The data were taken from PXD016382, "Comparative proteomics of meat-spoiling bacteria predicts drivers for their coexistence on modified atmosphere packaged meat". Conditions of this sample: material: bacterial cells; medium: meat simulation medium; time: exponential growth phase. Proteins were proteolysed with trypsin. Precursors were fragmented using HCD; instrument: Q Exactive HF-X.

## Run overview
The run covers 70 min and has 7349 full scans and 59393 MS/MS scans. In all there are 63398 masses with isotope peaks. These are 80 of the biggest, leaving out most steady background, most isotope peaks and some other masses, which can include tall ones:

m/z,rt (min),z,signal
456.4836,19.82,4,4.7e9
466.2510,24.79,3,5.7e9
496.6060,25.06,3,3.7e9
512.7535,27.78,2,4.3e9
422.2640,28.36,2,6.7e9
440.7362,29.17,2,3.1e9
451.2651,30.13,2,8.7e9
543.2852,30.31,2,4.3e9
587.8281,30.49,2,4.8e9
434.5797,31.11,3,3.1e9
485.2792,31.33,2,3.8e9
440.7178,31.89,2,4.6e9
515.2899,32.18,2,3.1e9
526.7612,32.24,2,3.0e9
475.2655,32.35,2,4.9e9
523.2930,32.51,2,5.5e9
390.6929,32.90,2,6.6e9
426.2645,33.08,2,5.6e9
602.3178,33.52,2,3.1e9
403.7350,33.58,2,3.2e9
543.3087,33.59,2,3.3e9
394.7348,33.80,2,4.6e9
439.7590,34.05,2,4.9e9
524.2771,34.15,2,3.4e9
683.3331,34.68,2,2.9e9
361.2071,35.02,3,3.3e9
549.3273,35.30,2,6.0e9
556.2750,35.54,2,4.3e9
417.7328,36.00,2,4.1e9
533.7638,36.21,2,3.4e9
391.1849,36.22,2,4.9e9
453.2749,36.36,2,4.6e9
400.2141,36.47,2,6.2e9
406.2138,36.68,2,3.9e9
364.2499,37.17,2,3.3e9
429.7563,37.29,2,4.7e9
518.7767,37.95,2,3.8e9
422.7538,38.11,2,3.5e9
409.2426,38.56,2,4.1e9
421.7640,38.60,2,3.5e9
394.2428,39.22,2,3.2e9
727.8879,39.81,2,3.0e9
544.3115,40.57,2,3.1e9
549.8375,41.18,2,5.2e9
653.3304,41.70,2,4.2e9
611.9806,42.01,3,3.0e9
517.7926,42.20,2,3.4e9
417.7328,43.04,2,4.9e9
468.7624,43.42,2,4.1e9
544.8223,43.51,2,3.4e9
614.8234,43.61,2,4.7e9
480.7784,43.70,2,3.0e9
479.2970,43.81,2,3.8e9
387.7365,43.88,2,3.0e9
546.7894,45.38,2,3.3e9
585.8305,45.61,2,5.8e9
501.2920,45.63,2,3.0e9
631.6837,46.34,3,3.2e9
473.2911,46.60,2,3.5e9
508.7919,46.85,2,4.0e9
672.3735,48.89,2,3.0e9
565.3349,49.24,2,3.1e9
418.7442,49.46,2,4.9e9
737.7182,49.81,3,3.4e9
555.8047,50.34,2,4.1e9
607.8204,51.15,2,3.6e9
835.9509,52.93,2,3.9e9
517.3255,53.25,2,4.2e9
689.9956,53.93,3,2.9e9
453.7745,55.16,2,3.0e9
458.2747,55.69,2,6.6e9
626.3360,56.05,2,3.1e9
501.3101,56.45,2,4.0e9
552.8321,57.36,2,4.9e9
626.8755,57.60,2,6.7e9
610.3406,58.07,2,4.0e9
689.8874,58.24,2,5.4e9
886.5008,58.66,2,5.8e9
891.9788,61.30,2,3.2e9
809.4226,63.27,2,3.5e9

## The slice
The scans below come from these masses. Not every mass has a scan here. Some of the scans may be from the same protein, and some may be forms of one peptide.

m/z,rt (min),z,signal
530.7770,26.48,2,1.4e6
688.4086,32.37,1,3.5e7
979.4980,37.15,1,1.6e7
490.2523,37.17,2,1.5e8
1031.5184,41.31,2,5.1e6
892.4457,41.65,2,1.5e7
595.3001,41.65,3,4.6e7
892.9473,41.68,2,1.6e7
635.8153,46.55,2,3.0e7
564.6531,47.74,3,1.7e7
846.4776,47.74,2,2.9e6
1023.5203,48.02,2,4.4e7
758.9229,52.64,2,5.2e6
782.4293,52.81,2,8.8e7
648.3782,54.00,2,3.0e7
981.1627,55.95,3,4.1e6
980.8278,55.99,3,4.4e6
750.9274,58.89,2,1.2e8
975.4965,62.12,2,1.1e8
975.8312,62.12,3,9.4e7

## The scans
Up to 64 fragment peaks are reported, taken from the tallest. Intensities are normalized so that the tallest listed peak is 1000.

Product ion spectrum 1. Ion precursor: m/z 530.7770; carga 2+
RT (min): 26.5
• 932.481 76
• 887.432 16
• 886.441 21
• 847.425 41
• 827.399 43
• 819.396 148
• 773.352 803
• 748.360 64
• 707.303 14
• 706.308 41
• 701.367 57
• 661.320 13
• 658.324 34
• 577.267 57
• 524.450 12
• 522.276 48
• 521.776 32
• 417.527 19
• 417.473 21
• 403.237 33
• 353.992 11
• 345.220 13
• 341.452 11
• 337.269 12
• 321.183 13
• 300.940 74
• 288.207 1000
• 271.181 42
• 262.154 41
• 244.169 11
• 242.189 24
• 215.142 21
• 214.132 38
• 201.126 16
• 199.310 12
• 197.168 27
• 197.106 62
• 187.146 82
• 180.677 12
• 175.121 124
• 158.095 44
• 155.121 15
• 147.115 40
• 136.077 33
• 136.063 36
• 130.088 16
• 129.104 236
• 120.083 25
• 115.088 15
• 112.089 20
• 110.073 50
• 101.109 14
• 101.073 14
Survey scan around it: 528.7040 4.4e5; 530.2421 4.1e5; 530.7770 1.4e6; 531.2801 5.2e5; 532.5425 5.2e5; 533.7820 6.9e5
Peaks accounted for: y2+ (288.21) | b7+ (773.35) | y1+ (175.12) | y6+ (748.36) | b2-NH3+ (197.11) | y1-NH3+ (158.10) | y2-NH3+ (271.18) | y7+ (847.43) | b2+ (214.13) | b6+ (658.32) | y3+ (403.24) | prec-H2O++ (521.78) | b8+ (886.44) | immonium R-NH3 (112.09) | y5+ (661.32)
Putative peptide: GRVSEEDLR (good, 90%)

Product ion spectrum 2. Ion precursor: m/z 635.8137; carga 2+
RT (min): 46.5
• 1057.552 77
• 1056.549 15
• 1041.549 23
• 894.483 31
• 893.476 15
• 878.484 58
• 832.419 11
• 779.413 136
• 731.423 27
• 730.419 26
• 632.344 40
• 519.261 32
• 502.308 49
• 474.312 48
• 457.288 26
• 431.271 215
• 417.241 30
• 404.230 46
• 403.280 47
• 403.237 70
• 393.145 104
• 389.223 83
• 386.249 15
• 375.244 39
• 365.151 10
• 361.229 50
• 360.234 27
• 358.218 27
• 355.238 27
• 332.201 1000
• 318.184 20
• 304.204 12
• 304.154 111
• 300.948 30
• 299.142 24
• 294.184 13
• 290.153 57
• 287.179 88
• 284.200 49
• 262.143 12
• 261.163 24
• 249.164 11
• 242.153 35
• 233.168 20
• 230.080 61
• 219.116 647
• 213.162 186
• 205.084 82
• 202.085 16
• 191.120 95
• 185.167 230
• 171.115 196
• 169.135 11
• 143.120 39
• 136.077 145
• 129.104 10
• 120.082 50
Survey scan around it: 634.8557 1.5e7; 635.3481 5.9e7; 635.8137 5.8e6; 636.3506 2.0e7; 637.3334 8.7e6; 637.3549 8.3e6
Peaks accounted for: immonium Y (136.08) | y7+ (779.41) | b3+ (393.15) | b2+ (230.08) | y8+ (878.48) | immonium F (120.08) | y4+ (404.23) | y6+ (632.34) | y5+ (519.26) | y9+ (1041.55) | a2+ (202.09) | a3+ (365.15)
Putative peptide: NDYVFIDTAGR (firm, 99%)

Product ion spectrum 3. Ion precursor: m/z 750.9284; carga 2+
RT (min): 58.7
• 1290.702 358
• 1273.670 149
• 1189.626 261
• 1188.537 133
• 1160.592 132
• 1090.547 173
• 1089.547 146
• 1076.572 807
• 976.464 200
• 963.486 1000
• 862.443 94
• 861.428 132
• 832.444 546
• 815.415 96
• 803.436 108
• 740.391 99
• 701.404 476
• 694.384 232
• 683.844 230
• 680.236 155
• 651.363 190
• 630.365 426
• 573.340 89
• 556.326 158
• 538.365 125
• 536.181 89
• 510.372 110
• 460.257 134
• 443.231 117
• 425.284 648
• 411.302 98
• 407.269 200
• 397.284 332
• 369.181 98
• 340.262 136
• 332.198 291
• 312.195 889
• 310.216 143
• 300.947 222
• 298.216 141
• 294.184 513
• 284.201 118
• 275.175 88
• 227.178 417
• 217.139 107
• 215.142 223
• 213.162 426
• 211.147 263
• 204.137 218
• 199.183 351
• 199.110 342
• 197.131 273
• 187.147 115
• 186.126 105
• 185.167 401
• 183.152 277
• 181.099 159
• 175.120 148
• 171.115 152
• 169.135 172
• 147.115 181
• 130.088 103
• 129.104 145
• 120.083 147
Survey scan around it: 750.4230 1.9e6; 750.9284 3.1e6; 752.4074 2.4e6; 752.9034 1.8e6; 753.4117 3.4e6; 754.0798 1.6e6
Peaks accounted for: y10+ (963.49) | b3+ (312.20) | y11+ (1076.57) | b4+ (425.28) | y9+ (832.44) | b3-H2O+ (294.18) | y8+ (701.40) | y7+ (630.37) | internal II (227.18) | y13+ (1290.70) | internal II-CO (199.18) | internal PT (199.11) | a4+ (397.28) | y4+ (332.20) | a2+ (183.15) | internal TI-H2O (197.13) | b2+ (211.15) | y14++ (694.38) | internal TI (215.14) | y2+ (204.14) | b4-H2O+ (407.27) | y1+ (147.12) | internal PT-H2O (181.10) | internal PTIIM (556.33) | internal GL (171.12) | y13-NH3+ (1273.67) | y1-H2O+ (129.10) | y5+ (460.26) | b5+ (538.37) | a3+ (284.20) | y5-NH3+ (443.23) | internal TI-CO (187.15) | a5+ (510.37) | y2-H2O+ (186.13) | y1-NH3+ (130.09) | y9-NH3+ (815.42) | y6+ (573.34) | y3+ (275.18)
Putative peptide: IPTIIMMAGLQGAGK (firm, 99%)

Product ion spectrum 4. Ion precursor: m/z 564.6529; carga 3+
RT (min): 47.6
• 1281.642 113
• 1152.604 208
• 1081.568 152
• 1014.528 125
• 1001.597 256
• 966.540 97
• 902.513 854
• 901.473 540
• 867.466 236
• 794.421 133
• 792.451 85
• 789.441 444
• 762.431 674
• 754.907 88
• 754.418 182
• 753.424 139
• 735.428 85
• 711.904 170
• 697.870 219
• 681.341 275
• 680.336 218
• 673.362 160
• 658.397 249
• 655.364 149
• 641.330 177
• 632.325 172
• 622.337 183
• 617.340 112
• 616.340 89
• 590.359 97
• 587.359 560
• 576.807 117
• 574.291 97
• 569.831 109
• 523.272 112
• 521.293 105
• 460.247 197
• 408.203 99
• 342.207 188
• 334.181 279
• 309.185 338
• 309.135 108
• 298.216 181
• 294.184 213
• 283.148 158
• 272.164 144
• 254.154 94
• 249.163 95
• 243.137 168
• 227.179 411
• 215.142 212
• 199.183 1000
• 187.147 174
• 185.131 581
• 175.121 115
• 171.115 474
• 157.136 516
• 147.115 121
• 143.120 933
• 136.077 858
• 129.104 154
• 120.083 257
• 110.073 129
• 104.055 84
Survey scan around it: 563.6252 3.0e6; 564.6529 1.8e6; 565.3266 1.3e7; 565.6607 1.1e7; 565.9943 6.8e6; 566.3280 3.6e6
Peaks accounted for: immonium Y (136.08) | b2+ (185.13) | a2+ (157.14) | y7+ (867.47) | y12++ (697.87) | y10+ (1152.60) | y13++ (754.42) | b3+ (298.22) | y11++ (641.33) | y11-H2O++ (632.33) | y1-H2O+ (129.10) | y9+ (1081.57) | y6+ (753.42) | y1+ (147.12) | y10++ (576.81) | y11+ (1281.64) | y5+ (590.36) | y8+ (966.54)
Putative peptide: LALLEADVNYDTVKK (firm, 99%)
Likely also present: AVTLGNHVIMAPTTLR [z=3] - b2+ (171.12) | y1+ (175.12) | b3+ (272.16) | y5+ (587.36) | y6+ (658.40) | y7+ (789.44) | b8+ (792.45) | y9+ (1001.60)

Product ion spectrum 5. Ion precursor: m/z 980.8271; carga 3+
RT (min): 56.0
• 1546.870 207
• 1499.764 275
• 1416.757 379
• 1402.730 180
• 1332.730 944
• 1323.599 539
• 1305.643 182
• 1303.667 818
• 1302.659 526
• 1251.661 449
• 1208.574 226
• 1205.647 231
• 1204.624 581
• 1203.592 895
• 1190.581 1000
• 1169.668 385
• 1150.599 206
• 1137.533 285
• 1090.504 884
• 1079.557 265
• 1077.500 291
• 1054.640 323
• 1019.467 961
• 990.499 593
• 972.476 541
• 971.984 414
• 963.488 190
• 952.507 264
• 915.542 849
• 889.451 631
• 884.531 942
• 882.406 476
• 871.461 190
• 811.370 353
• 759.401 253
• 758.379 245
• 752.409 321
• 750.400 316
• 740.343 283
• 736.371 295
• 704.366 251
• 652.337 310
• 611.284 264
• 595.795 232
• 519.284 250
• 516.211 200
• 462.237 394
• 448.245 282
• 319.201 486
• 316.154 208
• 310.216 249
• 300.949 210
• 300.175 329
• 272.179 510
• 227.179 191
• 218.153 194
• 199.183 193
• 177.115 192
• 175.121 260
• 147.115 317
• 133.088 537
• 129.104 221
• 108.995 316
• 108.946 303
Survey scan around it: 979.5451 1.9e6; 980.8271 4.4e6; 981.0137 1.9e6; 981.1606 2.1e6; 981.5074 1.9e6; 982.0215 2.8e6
Peaks accounted for: b11+ (1190.58) | b12+ (1303.67) | y9+ (889.45) | y10+ (990.50) | y10-H2O+ (972.48) | y13+ (1323.60) | y3+ (319.20) | b13+ (1416.76) | y1+ (147.12) | b14-H2O++ (750.40) | b12++ (652.34) | b7+ (736.37) | b10+ (1077.50) | y11+ (1137.53) | y4+ (448.25) | b14++ (759.40) | y7+ (704.37) | y5+ (519.28) | b11++ (595.80) | y12+ (1208.57) | y1-H2O+ (129.10) | internal TVD (316.15) | y2+ (218.15)
Putative peptide: DVAEIAHPDEILLTVDAM[+15.9949]TGQNAAETAK at M+1 (firm, 99%)

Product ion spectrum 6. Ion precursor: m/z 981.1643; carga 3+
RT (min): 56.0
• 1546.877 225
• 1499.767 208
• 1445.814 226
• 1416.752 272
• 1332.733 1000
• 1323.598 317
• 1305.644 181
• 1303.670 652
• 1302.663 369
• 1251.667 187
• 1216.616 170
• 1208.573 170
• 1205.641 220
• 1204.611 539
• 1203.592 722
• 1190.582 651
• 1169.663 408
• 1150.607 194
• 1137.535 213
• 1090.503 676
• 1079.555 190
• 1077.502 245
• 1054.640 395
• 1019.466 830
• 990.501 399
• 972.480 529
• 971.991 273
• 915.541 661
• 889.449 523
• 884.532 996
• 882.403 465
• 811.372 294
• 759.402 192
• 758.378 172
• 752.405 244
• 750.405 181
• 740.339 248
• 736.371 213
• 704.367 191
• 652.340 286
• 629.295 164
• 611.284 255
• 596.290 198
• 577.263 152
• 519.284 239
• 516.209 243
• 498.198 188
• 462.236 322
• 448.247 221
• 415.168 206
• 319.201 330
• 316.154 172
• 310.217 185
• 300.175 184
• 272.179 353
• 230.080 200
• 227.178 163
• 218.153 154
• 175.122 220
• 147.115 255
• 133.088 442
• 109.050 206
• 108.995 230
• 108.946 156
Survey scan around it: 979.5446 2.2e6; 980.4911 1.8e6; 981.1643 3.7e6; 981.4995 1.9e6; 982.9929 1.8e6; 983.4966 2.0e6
Peaks accounted for: b12+ (1303.67) | b11+ (1190.58) | y10-H2O+ (972.48) | y9+ (889.45) | y10+ (990.50) | y3+ (319.20) | y13+ (1323.60) | b12++ (652.34) | b13+ (1416.75) | y1+ (147.12) | b10+ (1077.50) | y5+ (519.28) | y4+ (448.25) | b7+ (736.37) | y11+ (1137.54) | b14++ (759.40) | y7+ (704.37) | b14-H2O++ (750.41) | internal TVD (316.15) | y12+ (1208.57) | y2+ (218.15)
Putative peptide: DVAEIAHPDEILLTVDAM[+15.9949]TGQNAAETAK at M+2 (firm, 99%)

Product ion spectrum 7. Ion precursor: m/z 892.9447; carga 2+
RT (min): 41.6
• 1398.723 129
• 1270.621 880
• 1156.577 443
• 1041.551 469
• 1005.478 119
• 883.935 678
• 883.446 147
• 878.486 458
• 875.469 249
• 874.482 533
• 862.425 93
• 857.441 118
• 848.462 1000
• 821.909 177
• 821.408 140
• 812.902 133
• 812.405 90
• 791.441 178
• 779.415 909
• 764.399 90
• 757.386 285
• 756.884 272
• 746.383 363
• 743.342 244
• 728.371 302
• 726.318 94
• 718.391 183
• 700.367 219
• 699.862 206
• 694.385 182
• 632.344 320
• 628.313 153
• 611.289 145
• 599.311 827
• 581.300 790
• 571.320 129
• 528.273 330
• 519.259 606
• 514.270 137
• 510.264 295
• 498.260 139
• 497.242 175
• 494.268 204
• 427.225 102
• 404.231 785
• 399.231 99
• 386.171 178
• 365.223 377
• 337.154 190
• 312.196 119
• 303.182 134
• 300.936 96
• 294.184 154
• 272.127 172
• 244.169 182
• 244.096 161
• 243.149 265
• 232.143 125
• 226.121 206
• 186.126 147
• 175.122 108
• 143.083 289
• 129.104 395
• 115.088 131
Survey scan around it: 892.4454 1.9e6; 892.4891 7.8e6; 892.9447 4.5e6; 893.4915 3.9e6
Peaks accounted for: y7+ (779.42) | y11+ (1270.62) | y4+ (404.23) | prec-NH3++ (883.94) | y5+ (519.26) | y9+ (1041.55) | y8+ (878.49) | y10+ (1156.58) | y6+ (632.34) | b2+ (143.08) | y13++ isotope (757.39) | y13++ (756.88) | internal NK (243.15) | b7+ (743.34) | y12++ isotope (700.37) | y12++ (699.86) | b4+ (386.17) | y14++ isotope (821.91) | b5-NH3+ (497.24) | b3+ (272.13) | internal EN (244.10) | b6+ (628.31) | prec-H2O++ (883.45) | b6-NH3+ (611.29) | y14++ (821.41) | b5+ (514.27) | y3+ (303.18) | y14-NH3++ (812.90) | a2+ (115.09) | y12+ (1398.72) | y2+ (232.14) | b9+ (1005.48) | y1+ (175.12) | b7-NH3+ (726.32) | y14-H2O++ (812.41)
Putative peptide: AAENKNDYVFIDTAGR at M+1 (firm, 99%)

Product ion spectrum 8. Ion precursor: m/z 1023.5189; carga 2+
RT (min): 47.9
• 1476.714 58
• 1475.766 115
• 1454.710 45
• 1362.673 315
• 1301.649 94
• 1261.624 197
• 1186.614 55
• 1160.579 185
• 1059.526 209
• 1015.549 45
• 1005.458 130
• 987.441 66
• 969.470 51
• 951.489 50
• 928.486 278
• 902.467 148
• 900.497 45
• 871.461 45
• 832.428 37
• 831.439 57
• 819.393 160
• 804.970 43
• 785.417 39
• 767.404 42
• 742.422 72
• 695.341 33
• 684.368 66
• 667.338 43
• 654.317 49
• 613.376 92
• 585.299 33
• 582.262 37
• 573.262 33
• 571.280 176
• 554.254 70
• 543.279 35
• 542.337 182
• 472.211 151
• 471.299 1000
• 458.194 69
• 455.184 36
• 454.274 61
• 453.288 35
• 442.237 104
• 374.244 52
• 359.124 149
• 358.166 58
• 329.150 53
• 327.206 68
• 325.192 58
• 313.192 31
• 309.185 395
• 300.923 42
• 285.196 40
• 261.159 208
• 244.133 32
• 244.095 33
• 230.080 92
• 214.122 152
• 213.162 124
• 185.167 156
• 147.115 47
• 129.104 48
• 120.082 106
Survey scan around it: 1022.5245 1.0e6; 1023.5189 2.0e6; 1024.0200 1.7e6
Peaks accounted for: y4+ (471.30) | y13+ (1362.67) | y9+ (928.49) | y10+ (1059.53) | y2+ (261.16) | y12+ (1261.62) | y11+ (1160.58) | y5+ (542.34) | b5+ (571.28) | a2+ (185.17) | internal VN (214.12) | internal NDEL (472.21) | internal NDE (359.12) | b2+ (213.16) | y14+ (1475.77) | b4+ (442.24) | internal ND (230.08) | y6+ (613.38) | y7+ (742.42) | b5-NH3+ (554.25) | internal VNDE (458.19) | b3+ (327.21) | b6+ (684.37) | y4-NH3+ (454.27) | internal DEL (358.17) | internal PLN (325.19) | internal VND (329.15) | y3+ (374.24) | y1-H2O+ (129.10) | y1+ (147.12) | y8+ (871.46) | b6-NH3+ (667.34) | b7-H2O+ (767.40) | b7+ (785.42) | y4-H2O+ (453.29) | y2-NH3+ (244.13)
Putative peptide: IVNDELTTTMGEEAAPLNK (firm, 99%)

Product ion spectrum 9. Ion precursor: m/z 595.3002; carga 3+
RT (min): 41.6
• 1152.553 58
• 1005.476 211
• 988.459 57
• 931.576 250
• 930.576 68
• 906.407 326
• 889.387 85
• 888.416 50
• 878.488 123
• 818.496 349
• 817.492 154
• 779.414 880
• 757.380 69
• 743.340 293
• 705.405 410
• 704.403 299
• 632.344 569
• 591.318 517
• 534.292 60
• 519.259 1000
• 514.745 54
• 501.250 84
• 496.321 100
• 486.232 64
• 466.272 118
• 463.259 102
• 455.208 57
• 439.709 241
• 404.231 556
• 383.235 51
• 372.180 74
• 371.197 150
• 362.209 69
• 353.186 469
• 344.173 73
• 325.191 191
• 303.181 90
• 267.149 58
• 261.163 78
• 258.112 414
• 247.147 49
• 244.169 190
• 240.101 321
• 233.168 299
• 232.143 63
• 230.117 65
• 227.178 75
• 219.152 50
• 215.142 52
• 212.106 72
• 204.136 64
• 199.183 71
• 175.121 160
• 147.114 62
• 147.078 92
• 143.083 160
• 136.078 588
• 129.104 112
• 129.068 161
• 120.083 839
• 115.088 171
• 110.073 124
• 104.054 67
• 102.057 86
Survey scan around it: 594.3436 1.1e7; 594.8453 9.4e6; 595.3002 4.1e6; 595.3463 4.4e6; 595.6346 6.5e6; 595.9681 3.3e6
Relative to scan 2, this peptide measures about 513.27 Da heavier. Recurring here: that scan's y4+, y5+, y6+, y7+ and y8+. Moved by the same mass: that scan's b2+ to 743.34 (b7+ here), b3+ to 906.41 (b8+ here).
Peaks accounted for: y5+ (519.26) | y7+ (779.41) | immonium F (120.08) | immonium Y (136.08) | y6+ (632.34) | y4+ (404.23) | b8+ (906.41) | internal FI-CO (233.17) | b7+ (743.34) | b9+ (1005.48) | a2+ (115.09) | internal AG (129.07) | b2+ (143.08) | y1+ (175.12) | y8+ (878.49) | y3+ (303.18) | immonium E (102.06) | b8-NH3+ (889.39) | y5-H2O+ (501.25) | internal FI (261.16) | internal TAG-H2O (212.11) | internal TAG (230.12) | y2+ (232.14) | b10+ (1152.55) | internal VF-CO (219.15) | internal VF (247.15)
Putative peptide: AAENKNDYVFIDTAGR (firm, 99%)
Likely also present: EQILLGATGTGK [z=2] - y1+ (147.11) | y2+ (204.14) | b2+ (258.11) | y4+ (362.21) | b3+ (371.20) | y5+ (463.26) | y6+ (534.29) | y7+ (591.32) | y8+ (704.40) | y9+ (817.49) | y10+ (930.58)

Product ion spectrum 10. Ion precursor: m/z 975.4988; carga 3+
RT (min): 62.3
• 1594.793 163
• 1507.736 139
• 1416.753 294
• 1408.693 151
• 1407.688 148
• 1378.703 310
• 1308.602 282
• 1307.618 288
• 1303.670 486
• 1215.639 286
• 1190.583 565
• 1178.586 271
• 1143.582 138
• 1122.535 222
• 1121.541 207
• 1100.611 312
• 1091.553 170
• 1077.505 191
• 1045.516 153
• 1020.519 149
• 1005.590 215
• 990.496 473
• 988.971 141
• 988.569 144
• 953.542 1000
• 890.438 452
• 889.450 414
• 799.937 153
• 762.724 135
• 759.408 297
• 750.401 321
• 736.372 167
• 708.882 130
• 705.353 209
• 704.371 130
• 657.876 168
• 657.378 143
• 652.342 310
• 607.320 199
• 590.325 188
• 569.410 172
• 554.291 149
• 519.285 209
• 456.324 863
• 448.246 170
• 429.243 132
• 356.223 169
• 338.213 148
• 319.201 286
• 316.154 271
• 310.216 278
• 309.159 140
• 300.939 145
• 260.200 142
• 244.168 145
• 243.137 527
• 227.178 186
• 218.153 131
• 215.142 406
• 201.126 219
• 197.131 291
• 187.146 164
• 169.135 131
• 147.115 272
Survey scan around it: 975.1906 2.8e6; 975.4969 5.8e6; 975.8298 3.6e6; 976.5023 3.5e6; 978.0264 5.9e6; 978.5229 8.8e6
Peaks accounted for: b11+ (1190.58) | b12+ (1303.67) | y10+ (990.50) | y9+ (889.45) | b14-H2O++ (750.40) | b12++ (652.34) | b14++ (759.41) | b13+ (1416.75) | y13+ (1307.62) | y3+ (319.20) | y1+ (147.12) | internal TVD (316.15) | y11+ isotope (1122.54) | y2-NH3+ (201.13) | y5+ (519.29) | y11+ (1121.54) | b10+ (1077.51) | y6+ (590.33) | y4+ (448.25) | internal EIL (356.22) | b7+ (736.37) | b15-H2O++ (799.94) | internal EIL-H2O (338.21) | y15+ (1507.74) | internal LTVD (429.24) | y2+ (218.15) | b13++ (708.88) | y7+ (704.37)
Putative peptide: DVAEIAHPDEILLTVDAMTGQNAAETAK at M+1 (firm, 99%)

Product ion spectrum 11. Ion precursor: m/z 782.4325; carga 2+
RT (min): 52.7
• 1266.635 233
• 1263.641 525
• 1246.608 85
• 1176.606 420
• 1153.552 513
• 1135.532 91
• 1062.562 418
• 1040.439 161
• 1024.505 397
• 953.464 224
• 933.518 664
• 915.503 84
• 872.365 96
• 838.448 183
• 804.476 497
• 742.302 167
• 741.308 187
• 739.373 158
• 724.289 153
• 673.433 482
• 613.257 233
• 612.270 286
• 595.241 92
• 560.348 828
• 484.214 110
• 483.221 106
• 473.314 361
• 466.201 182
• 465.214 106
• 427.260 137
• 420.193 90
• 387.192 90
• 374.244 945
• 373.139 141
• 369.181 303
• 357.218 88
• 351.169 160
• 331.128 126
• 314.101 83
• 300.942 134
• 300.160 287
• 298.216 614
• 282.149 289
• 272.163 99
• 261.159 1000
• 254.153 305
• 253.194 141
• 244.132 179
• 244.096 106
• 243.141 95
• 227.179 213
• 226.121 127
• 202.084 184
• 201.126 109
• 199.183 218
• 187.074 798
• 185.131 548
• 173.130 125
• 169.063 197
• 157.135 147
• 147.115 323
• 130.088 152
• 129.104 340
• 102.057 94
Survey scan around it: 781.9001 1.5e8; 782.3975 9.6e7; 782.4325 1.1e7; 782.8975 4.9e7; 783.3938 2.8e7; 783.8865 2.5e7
Against scan 4, this peptide measures about 128.09 Da lighter. The peaks in common include that scan's b2+, b3+ and y1+. Shifted by that mass: scan 4's y7+ to 739.37 (y6+ here), y8+ to 838.45 (y7+ here), y9+ to 953.46 (y8+ here), y10+ to 1024.51 (y9+ here), y11+ to 1153.55 (y10+ here).
Peaks accounted for: b3+ (298.22) | b2+ (185.13) | y10+ (1153.55) | y9+ (1024.51) | y1-H2O+ (129.10) | y1+ (147.12) | y11+ (1266.64) | y8+ (953.46) | y7+ (838.45) | y6+ (739.37) | y1-NH3+ (130.09) | a2+ (157.14) | immonium E (102.06) | y10-H2O+ (1135.53)
Putative peptide: LALLEADVNYDTVK (good, 90%)
Likely also present: EGLSNEEMLSVLNK [z=2] - b2+ (187.07) | y2+ (261.16) | b3+ (300.16) | y3+ (374.24) | b4+ (387.19) | y4+ (473.31) | y5+ (560.35) | y6+ (673.43) | y7+ (804.48) | y8+ (933.52) | y9+ (1062.56) | y10+ (1176.61) | y11+ (1263.64)

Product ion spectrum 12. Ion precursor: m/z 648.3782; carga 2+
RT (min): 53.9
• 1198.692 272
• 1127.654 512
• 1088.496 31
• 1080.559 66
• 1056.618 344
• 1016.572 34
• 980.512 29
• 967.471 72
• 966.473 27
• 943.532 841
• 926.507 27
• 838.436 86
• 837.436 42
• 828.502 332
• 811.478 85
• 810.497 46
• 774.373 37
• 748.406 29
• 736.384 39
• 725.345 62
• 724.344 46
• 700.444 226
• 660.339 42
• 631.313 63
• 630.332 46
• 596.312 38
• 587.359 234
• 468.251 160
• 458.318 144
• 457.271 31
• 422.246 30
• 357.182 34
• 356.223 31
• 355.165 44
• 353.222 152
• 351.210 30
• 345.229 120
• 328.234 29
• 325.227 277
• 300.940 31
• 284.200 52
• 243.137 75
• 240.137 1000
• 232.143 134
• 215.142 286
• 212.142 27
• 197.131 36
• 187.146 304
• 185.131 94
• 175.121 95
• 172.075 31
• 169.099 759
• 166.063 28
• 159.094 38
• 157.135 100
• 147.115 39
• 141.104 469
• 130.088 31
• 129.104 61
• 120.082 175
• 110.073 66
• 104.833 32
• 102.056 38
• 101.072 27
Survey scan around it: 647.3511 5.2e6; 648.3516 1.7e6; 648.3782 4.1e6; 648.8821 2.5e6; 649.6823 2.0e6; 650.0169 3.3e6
Peaks accounted for: b3+ (240.14) | y8+ (943.53) | b2+ (169.10) | y10+ (1127.65) | a2+ (141.10) | y9+ (1056.62) | y7+ (828.50) | internal LE-CO (215.14) | a4+ (325.23) | y11+ (1198.69) | y5+ (587.36) | y6+ (700.44) | b5+ (468.25) | b4+ (353.22) | y4+ (458.32) | y2+ (232.14) | y3+ (345.23) | internal AI-CO (157.14) | y1+ (175.12) | internal AI (185.13) | b8+ (838.44) | y7-NH3+ (811.48) | internal LE (243.14) | internal ILG (284.20) | y7-H2O+ (810.50) | b6+ (596.31) | immonium E (102.06) | internal IDQ (357.18) | internal LEI (356.22) | immonium Q (101.07) | y8-NH3+ (926.51) | a3+ (212.14)
Putative peptide: PAAIDQLEILGR (firm, 99%)

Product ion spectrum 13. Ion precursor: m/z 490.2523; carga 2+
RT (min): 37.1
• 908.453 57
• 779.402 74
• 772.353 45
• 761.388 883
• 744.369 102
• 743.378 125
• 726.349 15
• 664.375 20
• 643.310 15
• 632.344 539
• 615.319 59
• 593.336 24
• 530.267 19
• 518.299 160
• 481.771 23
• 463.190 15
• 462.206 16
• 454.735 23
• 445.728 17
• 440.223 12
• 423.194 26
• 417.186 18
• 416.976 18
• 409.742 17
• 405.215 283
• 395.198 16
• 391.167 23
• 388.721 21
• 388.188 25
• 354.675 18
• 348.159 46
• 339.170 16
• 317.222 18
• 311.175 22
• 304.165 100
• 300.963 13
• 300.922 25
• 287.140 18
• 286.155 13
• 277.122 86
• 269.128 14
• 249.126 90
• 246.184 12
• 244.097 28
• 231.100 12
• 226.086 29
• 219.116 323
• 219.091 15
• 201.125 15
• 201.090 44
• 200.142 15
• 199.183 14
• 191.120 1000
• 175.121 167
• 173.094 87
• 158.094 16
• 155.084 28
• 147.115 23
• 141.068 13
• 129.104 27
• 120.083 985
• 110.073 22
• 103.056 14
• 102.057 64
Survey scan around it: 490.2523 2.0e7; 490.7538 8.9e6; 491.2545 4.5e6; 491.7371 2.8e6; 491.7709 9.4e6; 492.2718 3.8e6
Peaks accounted for: a2+ (191.12) | immonium F (120.08) | y6+ (761.39) | y5+ (632.34) | b2+ (219.12) | y3+ (405.22) | y1+ (175.12) | y4+ (518.30) | y6-H2O+ (743.38) | y2+ (304.17) | internal FE-CO (249.13) | internal FE (277.12) | immonium E (102.06) | y5-NH3+ (615.32) | y7+ (908.45) | b3+ (348.16) | internal EN-H2O (226.09) | internal EN (244.10) | y3-NH3+ (388.19) | internal FEN (391.17) | y7++ (454.74) | y2-NH3+ (287.14) | y7-H2O++ (445.73) | b4+ (462.21) | y1-NH3+ (158.09) | y2-H2O+ (286.16) | internal TE (231.10)
Putative peptide: AFENLTER (firm, 99%)
Likely also present: AEDAFEAVK [z=2] - y1+ (147.12) | b2+ (201.09) | y2+ (246.18) | y3+ (317.22) | y5+ (593.34) | y6+ (664.38) | y7+ (779.40)

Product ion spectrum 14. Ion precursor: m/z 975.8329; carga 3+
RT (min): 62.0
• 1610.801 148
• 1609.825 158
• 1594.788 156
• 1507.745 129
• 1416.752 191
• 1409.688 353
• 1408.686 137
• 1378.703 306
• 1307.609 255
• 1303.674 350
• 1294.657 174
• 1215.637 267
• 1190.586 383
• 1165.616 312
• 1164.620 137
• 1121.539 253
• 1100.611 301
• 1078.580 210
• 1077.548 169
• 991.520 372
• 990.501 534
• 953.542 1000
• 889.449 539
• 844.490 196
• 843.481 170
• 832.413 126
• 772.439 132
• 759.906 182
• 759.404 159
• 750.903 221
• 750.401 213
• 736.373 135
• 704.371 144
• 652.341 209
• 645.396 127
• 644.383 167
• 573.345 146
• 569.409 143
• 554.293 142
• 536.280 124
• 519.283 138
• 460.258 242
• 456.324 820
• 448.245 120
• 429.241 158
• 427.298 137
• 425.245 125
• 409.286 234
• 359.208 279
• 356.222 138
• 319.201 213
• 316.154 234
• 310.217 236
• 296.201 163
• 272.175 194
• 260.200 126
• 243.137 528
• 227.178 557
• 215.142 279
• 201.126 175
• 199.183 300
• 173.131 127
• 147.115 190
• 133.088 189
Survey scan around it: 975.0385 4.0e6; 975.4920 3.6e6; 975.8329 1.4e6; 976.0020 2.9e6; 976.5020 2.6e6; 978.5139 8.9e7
Peaks accounted for: y9+ (889.45) | y10+ (990.50) | b11+ (1190.59) | b12+ (1303.67) | y13+ (1307.61) | y11+ (1121.54) | internal TVD (316.15) | b14-H2O++ isotope (750.90) | y3+ (319.20) | b14-H2O++ (750.40) | b12++ (652.34) | b13+ (1416.75) | y1+ (147.12) | b14++ isotope (759.91) | y2-NH3+ (201.13) | b14++ (759.40) | internal LTVD (429.24) | y7+ (704.37) | y5+ (519.28) | internal EIL (356.22) | internal LLTV (427.30) | b7+ (736.37) | y15+ (1507.75) | y4+ (448.25)
Putative peptide: DVAEIAHPDEILLTVDAMTGQNAAETAK at M+2 (firm, 99%)

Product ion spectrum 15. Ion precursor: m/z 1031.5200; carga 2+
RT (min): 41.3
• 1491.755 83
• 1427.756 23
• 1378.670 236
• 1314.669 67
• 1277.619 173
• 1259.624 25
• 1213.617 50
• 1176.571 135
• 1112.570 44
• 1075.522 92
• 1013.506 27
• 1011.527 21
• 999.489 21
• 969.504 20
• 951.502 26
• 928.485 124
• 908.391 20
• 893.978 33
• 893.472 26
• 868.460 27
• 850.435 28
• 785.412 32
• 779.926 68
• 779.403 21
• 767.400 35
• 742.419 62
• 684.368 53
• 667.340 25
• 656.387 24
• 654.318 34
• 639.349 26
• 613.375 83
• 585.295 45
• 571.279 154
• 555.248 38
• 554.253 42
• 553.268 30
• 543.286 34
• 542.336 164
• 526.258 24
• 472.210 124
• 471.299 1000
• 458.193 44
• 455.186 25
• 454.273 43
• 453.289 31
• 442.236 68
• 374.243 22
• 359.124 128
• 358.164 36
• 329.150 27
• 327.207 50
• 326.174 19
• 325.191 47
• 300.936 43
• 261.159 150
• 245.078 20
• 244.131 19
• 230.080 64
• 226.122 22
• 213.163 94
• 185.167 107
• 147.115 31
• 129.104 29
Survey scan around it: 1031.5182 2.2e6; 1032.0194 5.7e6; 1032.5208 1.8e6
Compared with scan 8, this peptide measures about 16.00 Da heavier. Shared peaks include scan 8's y1+, y2+, y3+, y4+, y5+, y6+, y7+ and y9+. Moved by the same mass: scan 8's y10+ to 1075.52, y11+ to 1176.57, y12+ to 1277.62, y13+ to 1378.67, y14+ to 1491.76.
Peaks accounted for: y4+ (471.30) | y13+ (1378.67) | y12+ (1277.62) | y5+ (542.34) | b5+ (571.28) | y2+ (261.16) | y11+ (1176.57) | internal NDE (359.12) | internal NDEL (472.21) | y9+ (928.49) | a2+ (185.17) | b2+ (213.16) | y10+ (1075.52) | y6+ (613.38) | y14+ (1491.76) | b4+ (442.24) | y13-CH4SO+ (1314.67) | internal ND (230.08) | y7+ (742.42) | b6+ (684.37) | y12-CH4SO+ (1213.62) | b3+ (327.21) | internal PLN (325.19) | internal VNDE (458.19) | y11-CH4SO+ (1112.57) | y4-NH3+ (454.27) | b5-NH3+ (554.25) | internal DEL (358.16) | b7-H2O+ (767.40) | a5+ (543.29) | b7+ (785.41) | y1+ (147.12) | y4-H2O+ (453.29) | b5-H2O+ (553.27) | y1-H2O+ (129.10) | b8-H2O+ (868.46) | internal VND (329.15) | b6-NH3+ (667.34) | y14-CH4SO+ (1427.76) | y3+ (374.24) | y10-CH4SO+ (1011.53) | b9-H2O+ (969.50) | internal DE (245.08) | y2-NH3+ (244.13)
Putative peptide: IVNDELTTTM[+15.9949]GEEAAPLNK (firm, 99%)

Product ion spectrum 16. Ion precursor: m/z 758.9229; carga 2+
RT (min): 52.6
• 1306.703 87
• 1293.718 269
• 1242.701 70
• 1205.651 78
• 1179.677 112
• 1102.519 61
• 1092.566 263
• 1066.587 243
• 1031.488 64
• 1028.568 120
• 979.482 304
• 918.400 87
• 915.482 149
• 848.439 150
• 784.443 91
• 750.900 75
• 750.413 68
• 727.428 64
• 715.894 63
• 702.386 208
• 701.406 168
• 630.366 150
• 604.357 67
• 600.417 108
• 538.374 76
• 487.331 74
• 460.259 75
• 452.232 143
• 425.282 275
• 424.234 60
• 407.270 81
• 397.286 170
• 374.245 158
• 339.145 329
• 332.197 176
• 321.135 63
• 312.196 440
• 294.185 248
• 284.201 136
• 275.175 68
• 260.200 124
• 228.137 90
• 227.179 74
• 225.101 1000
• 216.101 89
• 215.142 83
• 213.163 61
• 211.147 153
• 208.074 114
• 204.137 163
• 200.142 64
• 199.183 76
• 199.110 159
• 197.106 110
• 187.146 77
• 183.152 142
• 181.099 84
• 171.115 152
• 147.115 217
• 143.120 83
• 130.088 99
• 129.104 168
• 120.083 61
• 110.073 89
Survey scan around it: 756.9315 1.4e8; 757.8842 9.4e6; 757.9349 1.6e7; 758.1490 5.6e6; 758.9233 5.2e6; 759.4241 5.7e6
Relative to scan 3, this peptide measures about 15.99 Da heavier. Shared peaks include that scan's b4+, y1+, y2+, y3+, y4+, y5+, y7+ and y8+. Shifted by that mass, divided by the ion's charge: that scan's y9+ to 848.44, y10+ to 979.48, y11+ to 1092.57, y13+ to 1306.70, y14++ to 702.39.
Peaks accounted for: b3+ (312.20) | y10+ (979.48) | b4+ (425.28) | y11+ (1092.57) | b3-H2O+ (294.19) | y1+ (147.12) | y14++ (702.39) | y4+ (332.20) | a4+ (397.29) | y8+ (701.41) | y1-H2O+ (129.10) | y2+ (204.14) | internal PT (199.11) | b2+ (211.15) | internal GL (171.12) | y7+ (630.37) | y9+ (848.44) | y10-CH4SO+ (915.48) | a2+ (183.15) | a3+ (284.20) | y11-CH4SO+ (1028.57) | y1-NH3+ (130.09) | y9-CH4SO+ (784.44) | y13+ (1306.70) | internal PT-H2O (181.10) | internal TI (215.14) | internal GL-CO (143.12) | b4-H2O+ (407.27) | y12+ (1205.65) | internal TI-CO (187.15) | internal II-CO (199.18) | y5+ (460.26) | internal II (227.18) | y13-CH4SO+ (1242.70) | prec-NH3++ (750.41) | y3+ (275.18)
Putative peptide: IPTIIMM[+15.9949]AGLQGAGK (firm, 98%)

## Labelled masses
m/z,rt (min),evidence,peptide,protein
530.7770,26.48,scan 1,GRVSEEDLR,ffh
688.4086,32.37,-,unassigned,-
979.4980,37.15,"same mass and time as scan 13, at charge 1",AFENLTER,ffh
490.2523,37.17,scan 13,AFENLTER,ffh
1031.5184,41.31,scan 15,IVNDELTTTM[+15.9949]GEEAAPLNK,ffh
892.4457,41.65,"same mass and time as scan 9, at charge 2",AAENKNDYVFIDTAGR,ffh
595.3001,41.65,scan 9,AAENKNDYVFIDTAGR,ffh
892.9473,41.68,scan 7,AAENKNDYVFIDTAGR at M+1,ffh
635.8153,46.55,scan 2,NDYVFIDTAGR,ffh
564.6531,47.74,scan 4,LALLEADVNYDTVKK,ffh
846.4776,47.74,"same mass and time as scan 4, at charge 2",LALLEADVNYDTVKK,ffh
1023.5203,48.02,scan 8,IVNDELTTTMGEEAAPLNK,ffh
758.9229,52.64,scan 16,IPTIIMM[+15.9949]AGLQGAGK,ffh
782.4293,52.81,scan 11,LALLEADVNYDTVK,ffh
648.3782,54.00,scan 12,PAAIDQLEILGR,ffh
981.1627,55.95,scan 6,DVAEIAHPDEILLTVDAM[+15.9949]TGQNAAETAK at M+2,ffh
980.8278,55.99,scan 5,DVAEIAHPDEILLTVDAM[+15.9949]TGQNAAETAK at M+1,ffh
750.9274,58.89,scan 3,IPTIIMMAGLQGAGK,ffh
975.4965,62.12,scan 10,DVAEIAHPDEILLTVDAMTGQNAAETAK at M+1,ffh
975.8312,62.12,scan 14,DVAEIAHPDEILLTVDAMTGQNAAETAK at M+2,ffh

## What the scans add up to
- Scans 1, 2, 3, 4, 5, 6, 7, 8, 9, 10, 11, 12, 13, 14, 15 and 16: 10 peptides of Signal recognition particle protein (ffh, A0ABM9V2M5). These scans cover residues 2-9, 21-29, 37-51, 78-96, 100-114, 143-154, 180-195 and 208-235 of its 489 residues.